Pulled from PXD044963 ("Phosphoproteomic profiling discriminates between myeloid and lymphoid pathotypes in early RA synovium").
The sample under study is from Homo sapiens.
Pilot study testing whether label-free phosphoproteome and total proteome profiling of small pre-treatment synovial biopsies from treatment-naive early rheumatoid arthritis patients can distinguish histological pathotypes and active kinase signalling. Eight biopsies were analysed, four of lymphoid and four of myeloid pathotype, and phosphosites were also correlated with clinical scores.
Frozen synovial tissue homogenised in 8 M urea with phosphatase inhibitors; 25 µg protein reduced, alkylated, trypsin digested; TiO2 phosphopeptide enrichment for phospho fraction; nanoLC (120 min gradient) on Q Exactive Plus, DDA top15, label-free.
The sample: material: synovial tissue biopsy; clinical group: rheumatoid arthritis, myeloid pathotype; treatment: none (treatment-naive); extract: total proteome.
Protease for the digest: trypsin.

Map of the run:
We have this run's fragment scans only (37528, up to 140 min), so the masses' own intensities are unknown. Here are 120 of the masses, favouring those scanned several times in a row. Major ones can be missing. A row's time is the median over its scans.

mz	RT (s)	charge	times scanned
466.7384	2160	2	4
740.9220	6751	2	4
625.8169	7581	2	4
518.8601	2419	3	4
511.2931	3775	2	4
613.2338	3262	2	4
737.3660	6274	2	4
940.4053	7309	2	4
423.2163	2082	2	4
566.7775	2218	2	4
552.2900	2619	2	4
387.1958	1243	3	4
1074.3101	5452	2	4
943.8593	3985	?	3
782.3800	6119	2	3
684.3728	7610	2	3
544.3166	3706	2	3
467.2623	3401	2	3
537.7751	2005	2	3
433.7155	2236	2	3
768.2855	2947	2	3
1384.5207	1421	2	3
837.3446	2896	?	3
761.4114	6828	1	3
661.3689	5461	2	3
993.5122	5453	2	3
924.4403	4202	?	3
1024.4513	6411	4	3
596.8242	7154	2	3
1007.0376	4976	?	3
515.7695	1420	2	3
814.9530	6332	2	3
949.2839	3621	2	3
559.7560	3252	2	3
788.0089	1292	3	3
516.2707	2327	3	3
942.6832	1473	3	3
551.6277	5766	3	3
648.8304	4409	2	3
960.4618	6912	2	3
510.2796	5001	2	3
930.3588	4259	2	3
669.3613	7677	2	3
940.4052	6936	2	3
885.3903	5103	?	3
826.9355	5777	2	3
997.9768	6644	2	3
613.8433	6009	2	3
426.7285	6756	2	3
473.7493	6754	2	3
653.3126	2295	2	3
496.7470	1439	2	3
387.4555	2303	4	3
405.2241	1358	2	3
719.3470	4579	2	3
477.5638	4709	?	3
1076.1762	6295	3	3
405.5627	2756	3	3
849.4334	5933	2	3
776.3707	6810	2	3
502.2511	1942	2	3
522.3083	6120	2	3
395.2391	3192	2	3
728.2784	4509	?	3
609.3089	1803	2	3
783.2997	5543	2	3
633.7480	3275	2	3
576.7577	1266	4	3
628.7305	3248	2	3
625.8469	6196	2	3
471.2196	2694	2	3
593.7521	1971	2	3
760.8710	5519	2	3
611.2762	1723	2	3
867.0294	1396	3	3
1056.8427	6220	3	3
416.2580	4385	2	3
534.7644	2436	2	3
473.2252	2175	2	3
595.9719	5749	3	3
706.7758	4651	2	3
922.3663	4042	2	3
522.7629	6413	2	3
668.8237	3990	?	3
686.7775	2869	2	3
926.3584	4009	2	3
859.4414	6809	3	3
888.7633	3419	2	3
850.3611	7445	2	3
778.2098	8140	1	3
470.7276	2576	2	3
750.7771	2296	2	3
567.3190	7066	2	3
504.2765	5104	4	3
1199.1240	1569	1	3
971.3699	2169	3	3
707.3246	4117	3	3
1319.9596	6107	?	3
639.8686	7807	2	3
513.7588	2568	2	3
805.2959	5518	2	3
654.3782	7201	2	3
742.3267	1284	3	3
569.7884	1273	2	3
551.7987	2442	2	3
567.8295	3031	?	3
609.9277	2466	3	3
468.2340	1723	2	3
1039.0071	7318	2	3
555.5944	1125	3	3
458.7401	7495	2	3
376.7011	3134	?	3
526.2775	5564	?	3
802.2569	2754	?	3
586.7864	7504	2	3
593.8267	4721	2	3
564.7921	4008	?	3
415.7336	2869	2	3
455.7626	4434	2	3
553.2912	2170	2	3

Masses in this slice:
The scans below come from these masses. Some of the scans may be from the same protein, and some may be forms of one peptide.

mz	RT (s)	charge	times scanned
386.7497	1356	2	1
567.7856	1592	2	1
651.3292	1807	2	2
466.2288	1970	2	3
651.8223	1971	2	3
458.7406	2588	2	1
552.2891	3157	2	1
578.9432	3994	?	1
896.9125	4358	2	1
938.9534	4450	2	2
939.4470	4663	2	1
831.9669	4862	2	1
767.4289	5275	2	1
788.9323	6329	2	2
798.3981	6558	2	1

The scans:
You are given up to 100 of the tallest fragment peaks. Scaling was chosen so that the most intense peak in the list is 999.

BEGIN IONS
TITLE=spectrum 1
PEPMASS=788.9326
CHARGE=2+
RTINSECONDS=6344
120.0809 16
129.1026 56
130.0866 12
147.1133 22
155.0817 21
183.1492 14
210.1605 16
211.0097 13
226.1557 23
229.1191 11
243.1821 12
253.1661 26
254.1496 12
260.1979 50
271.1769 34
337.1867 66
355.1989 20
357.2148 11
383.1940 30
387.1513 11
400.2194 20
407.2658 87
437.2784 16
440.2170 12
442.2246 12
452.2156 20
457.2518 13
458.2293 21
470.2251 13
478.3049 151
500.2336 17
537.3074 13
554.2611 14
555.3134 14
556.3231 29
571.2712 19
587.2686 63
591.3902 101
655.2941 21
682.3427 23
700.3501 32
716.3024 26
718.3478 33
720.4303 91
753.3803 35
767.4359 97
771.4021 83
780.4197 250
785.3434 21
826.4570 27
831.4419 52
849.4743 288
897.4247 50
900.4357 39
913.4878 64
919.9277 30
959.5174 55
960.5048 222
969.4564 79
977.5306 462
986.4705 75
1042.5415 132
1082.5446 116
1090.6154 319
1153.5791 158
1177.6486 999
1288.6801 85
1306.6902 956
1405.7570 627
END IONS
First choice: [Carbamyl]-KVESLQEEIAFLK (prob. 0.90)
Source protein: Vimentin (VIM, P08670)
Peak assignments: 147.1133 y1+, 260.1979 y2+, 407.2658 y3+, 478.3049 y4+, 591.3902 y5+, 720.4303 y6+, 849.4743 y7+, 977.5306 y8+, 1090.6154 y9+, 1177.6486 y10+, 1306.6902 y11+, 1405.7570 y12+, 271.1769 b2+, 400.2194 b3+, 129.1026 y1-H2O+, 130.0866 y1-NH3+, 959.5174 y8-H2O+, 960.5048 y8-NH3+, 1288.6801 y11-H2O+, 253.1661 b2-H2O+, 254.1496 b2-NH3+, 383.1940 b3-NH3+, 470.2251 b4-NH3+, 969.4564 b8-NH3+, 1082.5446 b9-NH3+, 1153.5791 b10-NH3+, 243.1821 a2+, 780.4197 p-NH3++, 229.1191 internal VE, 387.1513 internal QEE, 500.2336 internal LQEE, 120.0809 imm(F)

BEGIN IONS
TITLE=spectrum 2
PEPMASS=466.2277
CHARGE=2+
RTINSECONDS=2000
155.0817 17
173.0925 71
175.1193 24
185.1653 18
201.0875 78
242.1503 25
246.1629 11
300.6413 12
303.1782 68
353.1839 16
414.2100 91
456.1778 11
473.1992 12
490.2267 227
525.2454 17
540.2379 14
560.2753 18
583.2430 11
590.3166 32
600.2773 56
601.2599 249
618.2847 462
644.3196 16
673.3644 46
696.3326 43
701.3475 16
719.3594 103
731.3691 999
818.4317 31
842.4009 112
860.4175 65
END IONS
First choice: AELEGAGER (prob. 0.95)
Source protein: Isoform 2 of Negative elongation factor B (NELFB, Q8WX92-2)
Peak assignments: 175.1193 y1+, 618.2847 y6+, 731.3691 y7+, 860.4175 y8+, 201.0875 b2+, 414.2100 y4-H2O+, 600.2773 y6-H2O+, 601.2599 y6-NH3+, 300.6413 y6-H2O++, 842.4009 y8-H2O+, 173.0925 a2+

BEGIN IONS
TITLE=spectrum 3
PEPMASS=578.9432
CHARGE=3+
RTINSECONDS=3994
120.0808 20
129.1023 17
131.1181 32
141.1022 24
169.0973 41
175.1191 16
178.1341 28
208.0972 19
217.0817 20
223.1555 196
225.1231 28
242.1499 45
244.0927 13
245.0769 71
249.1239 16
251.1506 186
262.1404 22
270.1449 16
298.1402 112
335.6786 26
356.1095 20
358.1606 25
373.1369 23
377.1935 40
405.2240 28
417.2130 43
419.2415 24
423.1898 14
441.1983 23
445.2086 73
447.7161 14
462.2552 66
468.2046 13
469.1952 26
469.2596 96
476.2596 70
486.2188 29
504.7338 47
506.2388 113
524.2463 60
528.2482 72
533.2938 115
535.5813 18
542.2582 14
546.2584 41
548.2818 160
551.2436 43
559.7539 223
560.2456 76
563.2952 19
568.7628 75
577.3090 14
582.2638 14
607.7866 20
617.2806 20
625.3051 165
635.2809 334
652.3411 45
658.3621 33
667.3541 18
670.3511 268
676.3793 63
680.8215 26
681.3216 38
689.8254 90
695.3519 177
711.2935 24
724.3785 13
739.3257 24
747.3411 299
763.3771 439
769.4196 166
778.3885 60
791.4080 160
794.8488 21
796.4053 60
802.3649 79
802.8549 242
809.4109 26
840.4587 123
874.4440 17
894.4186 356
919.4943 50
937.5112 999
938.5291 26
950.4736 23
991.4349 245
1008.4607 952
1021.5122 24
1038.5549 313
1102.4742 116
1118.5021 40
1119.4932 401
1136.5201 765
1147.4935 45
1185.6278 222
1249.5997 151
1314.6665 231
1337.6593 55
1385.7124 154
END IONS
First choice: LQDEIQNMKEEMAR (prob. 0.99)
Source protein: Vimentin (VIM, P08670)
Peak assignments: 175.1191 y1+, 377.1935 y3+, 506.2388 y4+, 635.2809 y5+, 763.3771 y6+, 894.4186 y7+, 447.7161 y7++, 1008.4607 y8+, 504.7338 y8++, 1136.5201 y9+, 568.7628 y9++, 1249.5997 y10+, 625.3051 y10++, 689.8254 y11++, 747.3411 y12++, 242.1499 b2+, 486.2188 b4+, 991.4349 y8-NH3+, 1118.5021 y9-H2O+, 1119.4932 y9-NH3+, 559.7539 y9-H2O++, 560.2456 y9-NH3++, 680.8215 y11-H2O++, 802.3649 y13-H2O++, 802.8549 y13-NH3++, 225.1231 b2-NH3+, 468.2046 b4-H2O+, 469.1952 b4-NH3+, 542.2582 b9-NH3++, 217.0817 internal DE-CO, 244.0927 internal QD, 245.0769 internal DE, 358.1606 internal DEI, 373.1369 internal QDE, 681.3216 y11-H2O++ 13C

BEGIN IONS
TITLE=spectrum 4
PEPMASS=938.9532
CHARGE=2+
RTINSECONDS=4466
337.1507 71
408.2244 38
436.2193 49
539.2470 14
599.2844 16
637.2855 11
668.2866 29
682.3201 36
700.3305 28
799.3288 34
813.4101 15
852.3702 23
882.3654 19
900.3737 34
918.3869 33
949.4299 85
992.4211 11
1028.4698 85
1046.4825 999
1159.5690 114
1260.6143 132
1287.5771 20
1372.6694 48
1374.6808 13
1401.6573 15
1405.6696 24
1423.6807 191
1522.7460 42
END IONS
First choice: EPQVYTLPPSQEEMTK (prob. 0.99)
Source protein: Immunoglobulin heavy constant gamma 4 (IGHG4, P01861)
Peak assignments: 637.2855 y5+, 852.3702 y7+, 949.4299 y8+, 1046.4825 y9+, 1159.5690 y10+, 1260.6143 y11+, 1423.6807 y12+, 1522.7460 y13+, 1028.4698 y9-H2O+, 1405.6696 y12-H2O+, 337.1507 b3-H2O+, 436.2193 b4-H2O+, 599.2844 b5-H2O+, 700.3305 b6-H2O+, 813.4101 b7-H2O+, 539.2470 internal PPSQE, 668.2866 internal PPSQEE

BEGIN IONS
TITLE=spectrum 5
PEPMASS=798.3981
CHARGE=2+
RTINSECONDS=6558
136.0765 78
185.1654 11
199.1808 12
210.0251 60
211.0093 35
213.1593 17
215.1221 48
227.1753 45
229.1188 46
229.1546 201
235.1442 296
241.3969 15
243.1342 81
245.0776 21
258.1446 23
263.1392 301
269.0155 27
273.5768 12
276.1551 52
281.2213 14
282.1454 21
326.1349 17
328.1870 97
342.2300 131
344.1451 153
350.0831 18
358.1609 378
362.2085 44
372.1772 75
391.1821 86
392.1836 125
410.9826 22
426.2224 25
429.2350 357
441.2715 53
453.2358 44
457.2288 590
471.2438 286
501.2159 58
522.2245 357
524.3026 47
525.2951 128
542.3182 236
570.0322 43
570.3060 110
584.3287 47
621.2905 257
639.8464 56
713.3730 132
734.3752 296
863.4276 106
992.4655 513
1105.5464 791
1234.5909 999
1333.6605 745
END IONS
First choice: VYVELQ[Deamidated]ELVMDEK (prob. 0.99)
Source protein: Band 3 anion transport protein (SLC4A1, P02730)
Peak assignments: 276.1551 y2+, 391.1821 y3+, 522.2245 y4+, 621.2905 y5+, 734.3752 y6+, 863.4276 y7+, 992.4655 y8+, 1105.5464 y9+, 1234.5909 y10+, 1333.6605 y11+, 263.1392 b2+, 362.2085 b3+, 258.1446 y2-H2O+, 235.1442 a2+, 185.1654 internal LV-CO, 213.1593 internal LV, 229.1188 internal VE, 243.1342 internal EL, 245.0776 internal DE, 372.1772 internal ELQ[Deamidated], 392.1836 internal YVE, 471.2438 internal VELQ[Deamidated], 136.0765 imm(Y)

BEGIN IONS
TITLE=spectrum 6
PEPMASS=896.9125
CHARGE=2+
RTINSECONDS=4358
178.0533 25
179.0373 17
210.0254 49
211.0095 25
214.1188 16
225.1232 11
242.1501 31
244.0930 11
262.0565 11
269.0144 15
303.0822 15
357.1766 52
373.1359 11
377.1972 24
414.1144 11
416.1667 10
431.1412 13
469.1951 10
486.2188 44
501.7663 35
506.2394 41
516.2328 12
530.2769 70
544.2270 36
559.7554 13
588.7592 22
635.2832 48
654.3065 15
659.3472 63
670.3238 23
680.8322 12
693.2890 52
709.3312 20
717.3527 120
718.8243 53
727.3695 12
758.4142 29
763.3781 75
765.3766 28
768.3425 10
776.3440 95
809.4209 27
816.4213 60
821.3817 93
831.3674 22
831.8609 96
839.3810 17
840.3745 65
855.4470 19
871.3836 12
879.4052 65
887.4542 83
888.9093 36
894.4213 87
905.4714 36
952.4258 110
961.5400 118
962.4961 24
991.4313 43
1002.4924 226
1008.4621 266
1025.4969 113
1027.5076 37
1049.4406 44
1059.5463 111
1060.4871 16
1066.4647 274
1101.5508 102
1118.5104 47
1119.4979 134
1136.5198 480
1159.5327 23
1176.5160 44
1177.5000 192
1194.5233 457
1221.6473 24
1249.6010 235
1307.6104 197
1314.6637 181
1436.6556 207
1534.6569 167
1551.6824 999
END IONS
Against scan 3, this peptide measures about 58.00 Da heavier. The peaks in common include scan 3's b2+, b4+, y3+, y4+ and y5+. Moved by the same mass: that scan's y6+ to 821.3817, y7+ to 952.4258, y8+ to 1066.4647, y9+ to 1194.5233, y10+ to 1307.6104.
First choice: LQDEIQNMK[Carboxymethyl]EEMAR (prob. 0.70)
Source protein: Vimentin (VIM, P08670), if the peptide is right
Peak assignments: 377.1972 y3+, 506.2394 y4+, 635.2832 y5+, 821.3817 y6+, 952.4258 y7+, 1066.4647 y8+, 1194.5233 y9+, 1307.6104 y10+, 654.3065 y10++, 1436.6556 y11+, 718.8243 y11++, 1551.6824 y12+, 776.3440 y12++, 840.3745 y13++, 242.1501 b2+, 357.1766 b3+, 486.2188 b4+, 727.3695 b6+, 1049.4406 y8-NH3+, 1176.5160 y9-H2O+, 1177.5000 y9-NH3+, 588.7592 y9-H2O++, 1534.6569 y12-NH3+, 831.3674 y13-H2O++, 831.8609 y13-NH3++, 225.1232 b2-NH3+, 469.1951 b4-NH3+, 244.0930 internal QD, 373.1359 internal QDE

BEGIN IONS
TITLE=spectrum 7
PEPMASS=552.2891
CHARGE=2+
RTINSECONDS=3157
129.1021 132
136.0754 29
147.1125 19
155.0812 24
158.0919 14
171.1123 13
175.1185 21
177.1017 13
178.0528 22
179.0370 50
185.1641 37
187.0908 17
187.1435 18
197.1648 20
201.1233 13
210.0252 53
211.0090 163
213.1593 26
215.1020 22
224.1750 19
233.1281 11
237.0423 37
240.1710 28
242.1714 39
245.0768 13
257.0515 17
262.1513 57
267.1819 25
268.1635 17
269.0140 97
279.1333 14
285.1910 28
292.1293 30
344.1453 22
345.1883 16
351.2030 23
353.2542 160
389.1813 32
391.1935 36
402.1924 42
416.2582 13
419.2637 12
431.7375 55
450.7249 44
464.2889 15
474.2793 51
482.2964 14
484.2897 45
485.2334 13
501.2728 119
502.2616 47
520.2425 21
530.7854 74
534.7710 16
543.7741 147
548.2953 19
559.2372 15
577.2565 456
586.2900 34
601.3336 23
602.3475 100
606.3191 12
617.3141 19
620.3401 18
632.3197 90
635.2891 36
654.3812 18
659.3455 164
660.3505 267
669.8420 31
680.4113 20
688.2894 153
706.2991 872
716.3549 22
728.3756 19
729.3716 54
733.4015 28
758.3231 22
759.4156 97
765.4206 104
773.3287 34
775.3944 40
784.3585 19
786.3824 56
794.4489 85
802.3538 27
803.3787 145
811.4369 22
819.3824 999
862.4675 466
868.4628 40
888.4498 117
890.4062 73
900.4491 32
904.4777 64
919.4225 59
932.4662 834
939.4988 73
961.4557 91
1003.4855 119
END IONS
First choice: [Carbamyl]-KLLEGEESR (prob. 0.90)
Source protein: Vimentin (VIM, P08670) (or a close relative)
Peak assignments: 175.1185 y1+, 262.1513 y2+, 391.1935 y3+, 577.2565 y5+, 706.2991 y6+, 819.3824 y7+, 932.4662 y8+, 285.1910 b2+, 158.0919 y1-NH3+, 688.2894 y6-H2O+, 802.3538 y7-NH3+, 267.1819 b2-H2O+, 268.1635 b2-NH3+, 543.7741 p-NH3++

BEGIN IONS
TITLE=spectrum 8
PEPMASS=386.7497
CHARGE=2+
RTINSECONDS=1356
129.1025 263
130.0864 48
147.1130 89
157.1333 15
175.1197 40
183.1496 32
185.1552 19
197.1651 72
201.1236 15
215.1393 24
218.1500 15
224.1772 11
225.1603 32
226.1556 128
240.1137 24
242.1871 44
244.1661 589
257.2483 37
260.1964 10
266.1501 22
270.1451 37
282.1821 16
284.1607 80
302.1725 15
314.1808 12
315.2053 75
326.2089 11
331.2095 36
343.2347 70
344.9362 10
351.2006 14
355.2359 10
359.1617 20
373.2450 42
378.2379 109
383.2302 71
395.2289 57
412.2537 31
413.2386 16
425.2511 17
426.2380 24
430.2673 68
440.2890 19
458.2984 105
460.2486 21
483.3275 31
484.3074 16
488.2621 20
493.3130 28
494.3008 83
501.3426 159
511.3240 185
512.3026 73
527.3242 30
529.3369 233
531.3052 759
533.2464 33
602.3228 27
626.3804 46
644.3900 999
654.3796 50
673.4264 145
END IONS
First choice: KLSTVPK (prob. 0.99)
Source protein: Phosphatidylinositol 3,4,5-trisphosphate-dependent Rac exchanger 1 protein (PREX1, Q8TCU6)
Peak assignments: 147.1130 y1+, 244.1661 y2+, 343.2347 y3+, 242.1871 b2+, 430.2673 b4+, 529.3369 b5+, 129.1025 y1-H2O+, 130.0864 y1-NH3+, 226.1556 y2-H2O+, 326.2089 y3-NH3+, 224.1772 b2-H2O+, 225.1603 b2-NH3+, 412.2537 b4-H2O+, 413.2386 b4-NH3+, 511.3240 b5-H2O+, 501.3426 a5+, 378.2379 p-NH3++, 201.1236 internal LS, 284.1607 internal LST-H2O, 302.1725 internal LST

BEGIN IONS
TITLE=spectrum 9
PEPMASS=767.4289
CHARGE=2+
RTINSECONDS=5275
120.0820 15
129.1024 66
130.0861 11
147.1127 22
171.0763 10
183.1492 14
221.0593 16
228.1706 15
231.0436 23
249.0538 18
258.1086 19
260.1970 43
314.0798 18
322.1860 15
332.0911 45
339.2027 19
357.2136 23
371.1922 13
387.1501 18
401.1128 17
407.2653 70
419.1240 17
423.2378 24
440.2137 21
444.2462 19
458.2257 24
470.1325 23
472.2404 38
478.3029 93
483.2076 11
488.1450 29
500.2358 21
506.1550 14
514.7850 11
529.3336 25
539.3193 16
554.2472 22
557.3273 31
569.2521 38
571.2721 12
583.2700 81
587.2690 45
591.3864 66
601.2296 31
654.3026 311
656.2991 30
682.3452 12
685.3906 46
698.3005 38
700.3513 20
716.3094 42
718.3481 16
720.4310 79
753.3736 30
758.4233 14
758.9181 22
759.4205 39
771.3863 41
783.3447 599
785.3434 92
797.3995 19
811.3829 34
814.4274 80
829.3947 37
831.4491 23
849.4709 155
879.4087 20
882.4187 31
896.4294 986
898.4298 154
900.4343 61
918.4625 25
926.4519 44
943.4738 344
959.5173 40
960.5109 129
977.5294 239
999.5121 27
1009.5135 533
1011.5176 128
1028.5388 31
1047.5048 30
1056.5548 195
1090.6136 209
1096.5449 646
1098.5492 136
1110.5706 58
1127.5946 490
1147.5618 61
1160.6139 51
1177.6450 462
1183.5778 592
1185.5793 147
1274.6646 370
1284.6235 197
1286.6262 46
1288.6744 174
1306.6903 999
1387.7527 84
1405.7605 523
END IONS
Compared with scan 1, the neutral mass is about 43.01 Da lighter. Shared peaks include that scan's y5+, y6+, y7+, y8+, y9+, y10+, y11+ and y12+. Shifted by that mass: scan 1's b2+ to 228.1706, b3+ to 357.2136.
First choice: KVESLQEEIAFLK (prob. 0.99)
Source protein: Vimentin (VIM, P08670)
Peak assignments: 147.1127 y1+, 260.1970 y2+, 407.2653 y3+, 478.3029 y4+, 591.3864 y5+, 720.4310 y6+, 849.4709 y7+, 977.5294 y8+, 1090.6136 y9+, 1177.6450 y10+, 1306.6903 y11+, 1405.7605 y12+, 228.1706 b2+, 357.2136 b3+, 444.2462 b4+, 557.3273 b5+, 685.3906 b6+, 814.4274 b7+, 943.4738 b8+, 472.2404 b8++, 1056.5548 b9+, 1127.5946 b10+, 1274.6646 b11+, 1387.7527 b12+, 129.1024 y1-H2O+, 130.0861 y1-NH3+, 959.5173 y8-H2O+, 960.5109 y8-NH3+, 1160.6139 y10-NH3+, 1288.6744 y11-H2O+, 339.2027 b3-H2O+, 539.3193 b5-H2O+, 797.3995 b7-NH3+, 926.4519 b8-NH3+, 1110.5706 b10-NH3+, 529.3336 a5+, 758.4233 p-H2O++, 758.9181 p-NH3++, 258.1086 internal QE, 371.1922 internal LQE, 387.1501 internal QEE, 458.2257 internal ESLQ, 500.2358 internal LQEE, 120.0820 imm(F), 759.4205 p-NH3++ 13C

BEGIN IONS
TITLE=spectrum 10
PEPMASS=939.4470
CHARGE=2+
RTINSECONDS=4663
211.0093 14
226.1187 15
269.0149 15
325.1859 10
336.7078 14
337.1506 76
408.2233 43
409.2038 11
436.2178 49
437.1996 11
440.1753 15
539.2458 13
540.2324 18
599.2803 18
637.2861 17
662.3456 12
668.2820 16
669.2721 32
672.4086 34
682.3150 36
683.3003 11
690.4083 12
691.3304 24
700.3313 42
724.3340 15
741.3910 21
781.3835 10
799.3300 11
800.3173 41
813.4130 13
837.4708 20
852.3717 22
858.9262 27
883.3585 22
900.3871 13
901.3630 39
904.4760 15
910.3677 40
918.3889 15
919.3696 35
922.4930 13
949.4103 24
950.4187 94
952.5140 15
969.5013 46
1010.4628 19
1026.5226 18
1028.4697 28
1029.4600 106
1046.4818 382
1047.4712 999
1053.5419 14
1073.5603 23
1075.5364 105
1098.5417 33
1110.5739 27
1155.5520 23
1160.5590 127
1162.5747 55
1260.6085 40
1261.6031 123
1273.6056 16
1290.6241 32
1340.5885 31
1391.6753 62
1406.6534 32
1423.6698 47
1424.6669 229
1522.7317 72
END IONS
Compared with scan 4, this peptide measures about 0.99 Da heavier. Recurring here: scan 4's y5+. Moved by the same mass: that scan's y8+ to 950.4187, y9+ to 1047.4712, y10+ to 1160.5590, y11+ to 1261.6031, y12+ to 1424.6669.
First choice: EPQVYTLPPSQ[Deamidated]EEMTK (prob. 0.80)
Source protein: Immunoglobulin heavy constant gamma 4 (IGHG4, P01861), if the peptide is right
Peak assignments: 637.2861 y5+, 950.4187 y8+, 1047.4712 y9+, 1160.5590 y10+, 1261.6031 y11+, 1424.6669 y12+, 1029.4600 y9-H2O+, 1406.6534 y12-H2O+, 337.1506 b3-H2O+, 436.2178 b4-H2O+, 599.2803 b5-H2O+, 700.3313 b6-H2O+, 813.4130 b7-H2O+, 226.1187 internal PQ, 325.1859 internal PQV, 540.2324 internal PPSQ[Deamidated]E, 669.2721 internal PPSQ[Deamidated]EE

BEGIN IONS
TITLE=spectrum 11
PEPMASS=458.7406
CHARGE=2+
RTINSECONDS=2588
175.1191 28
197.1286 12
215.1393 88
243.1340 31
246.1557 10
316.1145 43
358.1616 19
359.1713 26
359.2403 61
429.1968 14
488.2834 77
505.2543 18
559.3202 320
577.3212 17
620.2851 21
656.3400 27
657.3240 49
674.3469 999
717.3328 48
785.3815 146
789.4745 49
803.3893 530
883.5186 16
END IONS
First choice: LQ[Deamidated]DAEIAR (prob. 0.99)
Source protein: Protein S100-A6 (S100A6, P06703)
Peak assignments: 175.1191 y1+, 246.1557 y2+, 359.2403 y3+, 488.2834 y4+, 559.3202 y5+, 674.3469 y6+, 803.3893 y7+, 243.1340 b2+, 358.1616 b3+, 429.1968 b4+, 656.3400 y6-H2O+, 657.3240 y6-NH3+, 785.3815 y7-H2O+, 215.1393 a2+, 316.1145 internal Q[Deamidated]DA

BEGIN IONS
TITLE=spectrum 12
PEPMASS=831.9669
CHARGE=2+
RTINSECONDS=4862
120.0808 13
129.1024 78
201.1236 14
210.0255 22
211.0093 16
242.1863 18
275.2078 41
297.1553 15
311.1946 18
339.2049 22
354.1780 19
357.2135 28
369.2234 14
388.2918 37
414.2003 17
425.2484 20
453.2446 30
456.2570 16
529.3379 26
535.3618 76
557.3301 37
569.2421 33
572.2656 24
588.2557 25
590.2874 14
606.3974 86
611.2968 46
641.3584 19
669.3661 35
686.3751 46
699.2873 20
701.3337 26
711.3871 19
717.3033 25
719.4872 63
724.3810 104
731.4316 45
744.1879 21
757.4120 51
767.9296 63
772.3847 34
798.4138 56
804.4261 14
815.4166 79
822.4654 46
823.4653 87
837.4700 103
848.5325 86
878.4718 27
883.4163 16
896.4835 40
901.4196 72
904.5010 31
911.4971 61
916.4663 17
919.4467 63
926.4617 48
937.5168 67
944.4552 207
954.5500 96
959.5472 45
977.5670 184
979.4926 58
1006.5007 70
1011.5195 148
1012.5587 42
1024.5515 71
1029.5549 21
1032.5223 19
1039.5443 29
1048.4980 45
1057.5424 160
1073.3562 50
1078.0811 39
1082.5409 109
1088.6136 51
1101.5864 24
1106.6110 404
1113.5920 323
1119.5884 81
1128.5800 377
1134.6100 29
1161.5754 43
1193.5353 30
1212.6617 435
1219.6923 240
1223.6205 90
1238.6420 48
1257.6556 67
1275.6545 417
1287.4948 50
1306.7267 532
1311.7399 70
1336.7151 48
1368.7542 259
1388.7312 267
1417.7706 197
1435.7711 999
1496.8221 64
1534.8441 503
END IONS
Relative to scan 9, this peptide measures about 129.08 Da heavier. The peaks in common include scan 9's b3+ and b5+. Shifted by that mass: scan 9's y8+ to 1106.6110 (y9+ here), y9+ to 1219.6923 (y10+ here), y10+ to 1306.7267 (y11+ here), y11+ to 1435.7711 (y12+ here), y12+ to 1534.8441 (y13+ here).
First choice: KVESLQ[Deamidated]EEIAFLKK (prob. 0.99)
Source protein: Vimentin (VIM, P08670)
Peak assignments: 275.2078 y2+, 388.2918 y3+, 535.3618 y4+, 606.3974 y5+, 719.4872 y6+, 848.5325 y7+, 977.5670 y8+, 1106.6110 y9+, 1219.6923 y10+, 1306.7267 y11+, 1435.7711 y12+, 1534.8441 y13+, 767.9296 y13++, 357.2135 b3+, 557.3301 b5+, 686.3751 b6+, 815.4166 b7+, 944.4552 b8+, 1057.5424 b9+, 1128.5800 b10+, 1275.6545 b11+, 1388.7312 b12+, 129.1024 y1-H2O+, 1417.7706 y12-H2O+, 339.2049 b3-H2O+, 529.3379 a5+, 916.4663 a8+, 1029.5549 a9+, 823.4653 p-NH3++, 201.1236 internal SL, 242.1863 internal LK, 120.0808 imm(F)

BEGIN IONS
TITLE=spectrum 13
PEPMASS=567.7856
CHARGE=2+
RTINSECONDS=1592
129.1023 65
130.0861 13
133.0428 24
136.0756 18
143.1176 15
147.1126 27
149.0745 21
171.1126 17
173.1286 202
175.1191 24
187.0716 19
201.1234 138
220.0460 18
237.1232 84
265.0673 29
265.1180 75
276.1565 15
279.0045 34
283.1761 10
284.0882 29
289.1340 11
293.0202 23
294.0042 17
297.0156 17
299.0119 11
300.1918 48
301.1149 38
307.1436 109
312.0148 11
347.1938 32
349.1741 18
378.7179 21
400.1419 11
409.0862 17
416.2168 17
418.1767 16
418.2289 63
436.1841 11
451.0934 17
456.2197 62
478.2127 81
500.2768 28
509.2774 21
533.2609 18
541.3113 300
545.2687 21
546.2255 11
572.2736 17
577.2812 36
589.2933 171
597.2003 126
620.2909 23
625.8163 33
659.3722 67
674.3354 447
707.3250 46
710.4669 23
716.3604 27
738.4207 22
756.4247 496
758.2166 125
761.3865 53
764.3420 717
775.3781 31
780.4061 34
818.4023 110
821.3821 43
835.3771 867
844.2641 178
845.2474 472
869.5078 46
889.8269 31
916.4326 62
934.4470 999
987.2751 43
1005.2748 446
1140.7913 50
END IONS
First choice: TVVAGSSDAAQ[Deamidated]K (prob. 0.99)
Source protein: Putative hydrolase DDAH2 (DDAH2, O95865)
Peak assignments: 147.1126 y1+, 276.1565 y2+, 347.1938 y3+, 418.2289 y4+, 533.2609 y5+, 620.2909 y6+, 707.3250 y7+, 764.3420 y8+, 835.3771 y9+, 934.4470 y10+, 201.1234 b2+, 300.1918 b3+, 129.1023 y1-H2O+, 130.0861 y1-NH3+, 916.4326 y10-H2O+, 173.1286 a2+, 143.1176 internal VA-CO, 171.1126 internal VA, 187.0716 internal DA

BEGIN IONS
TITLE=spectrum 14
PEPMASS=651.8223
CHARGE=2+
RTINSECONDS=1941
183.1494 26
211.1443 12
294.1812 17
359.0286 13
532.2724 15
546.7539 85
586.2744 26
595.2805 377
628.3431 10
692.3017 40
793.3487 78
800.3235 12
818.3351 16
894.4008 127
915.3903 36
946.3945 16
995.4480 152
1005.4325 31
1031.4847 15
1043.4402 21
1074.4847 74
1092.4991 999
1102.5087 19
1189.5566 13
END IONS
First choice: LPPTTTC[Carbamidomethyl]QQQ[Deamidated]K (prob. 0.35) or LPPTTTC[Carbamidomethyl]Q[Deamidated]QQK (prob. 0.35) or LPPTTTC[Carbamidomethyl]QQ[Deamidated]QK (prob. 0.30)
Source protein: Complement factor B (CFB, P00751)
Peak assignments for the leading candidate: 532.2724 y4+, 692.3017 y5+, 793.3487 y6+, 894.4008 y7+, 995.4480 y8+, 1092.4991 y9+, 546.7539 y9++, 1189.5566 y10+, 595.2805 y10++, 211.1443 b2+, 1074.4847 y9-H2O+, 586.2744 y10-H2O++, 183.1494 a2+

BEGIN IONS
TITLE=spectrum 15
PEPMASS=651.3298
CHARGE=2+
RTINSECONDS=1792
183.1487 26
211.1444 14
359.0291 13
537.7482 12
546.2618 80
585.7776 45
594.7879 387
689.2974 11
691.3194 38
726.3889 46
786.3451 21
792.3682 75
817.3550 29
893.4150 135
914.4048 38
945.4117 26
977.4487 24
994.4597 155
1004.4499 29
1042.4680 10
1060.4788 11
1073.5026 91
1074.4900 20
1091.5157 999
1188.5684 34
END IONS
First choice: LPPTTTC[Carbamidomethyl]QQQK (prob. 0.99)
Source protein: Complement factor B (CFB, P00751)
Peak assignments: 691.3194 y5+, 792.3682 y6+, 893.4150 y7+, 994.4597 y8+, 1091.5157 y9+, 546.2618 y9++, 1188.5684 y10+, 594.7879 y10++, 211.1444 b2+, 1073.5026 y9-H2O+, 1074.4900 y9-NH3+, 537.7482 y9-NH3++, 585.7776 y10-H2O++, 183.1487 a2+, 689.2974 internal PTTTC[Carbamidomethyl]Q

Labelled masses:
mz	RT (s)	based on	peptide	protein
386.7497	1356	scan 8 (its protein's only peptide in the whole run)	KLSTVPK	PREX1 (rests on one peptide)
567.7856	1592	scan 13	TVVAGSSDAAQ[Deamidated]K	DDAH2
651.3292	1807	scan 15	LPPTTTC[Carbamidomethyl]QQQK	CFB
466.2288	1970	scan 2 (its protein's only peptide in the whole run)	AELEGAGER	NELFB (rests on one peptide)
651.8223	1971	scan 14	LPPTTTC[Carbamidomethyl]QQQ[Deamidated]K (site uncertain)	CFB
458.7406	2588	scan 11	LQ[Deamidated]DAEIAR	S100A6
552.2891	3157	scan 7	[Carbamyl]-KLLEGEESR	VIM (or a close relative)
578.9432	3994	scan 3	LQDEIQNMKEEMAR	VIM
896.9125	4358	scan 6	LQDEIQNMK[Carboxymethyl]EEMAR (uncertain)	VIM, if the peptide is right
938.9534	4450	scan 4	EPQVYTLPPSQEEMTK	IGHG4
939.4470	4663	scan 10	EPQVYTLPPSQ[Deamidated]EEMTK (uncertain)	IGHG4, if the peptide is right
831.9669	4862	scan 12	KVESLQ[Deamidated]EEIAFLKK	VIM
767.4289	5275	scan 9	KVESLQEEIAFLK	VIM
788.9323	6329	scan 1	[Carbamyl]-KVESLQEEIAFLK	VIM
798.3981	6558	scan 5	VYVELQ[Deamidated]ELVMDEK	SLC4A1

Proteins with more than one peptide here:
- Scans 1, 3, 7, 9 and 12: 4 peptides of Vimentin (VIM, P08670). These scans cover residues 223-236, 365-378 and 402-410 of its 466 residues. 1 of the peptides could also come from a close relative. Scan 6 may belong here too.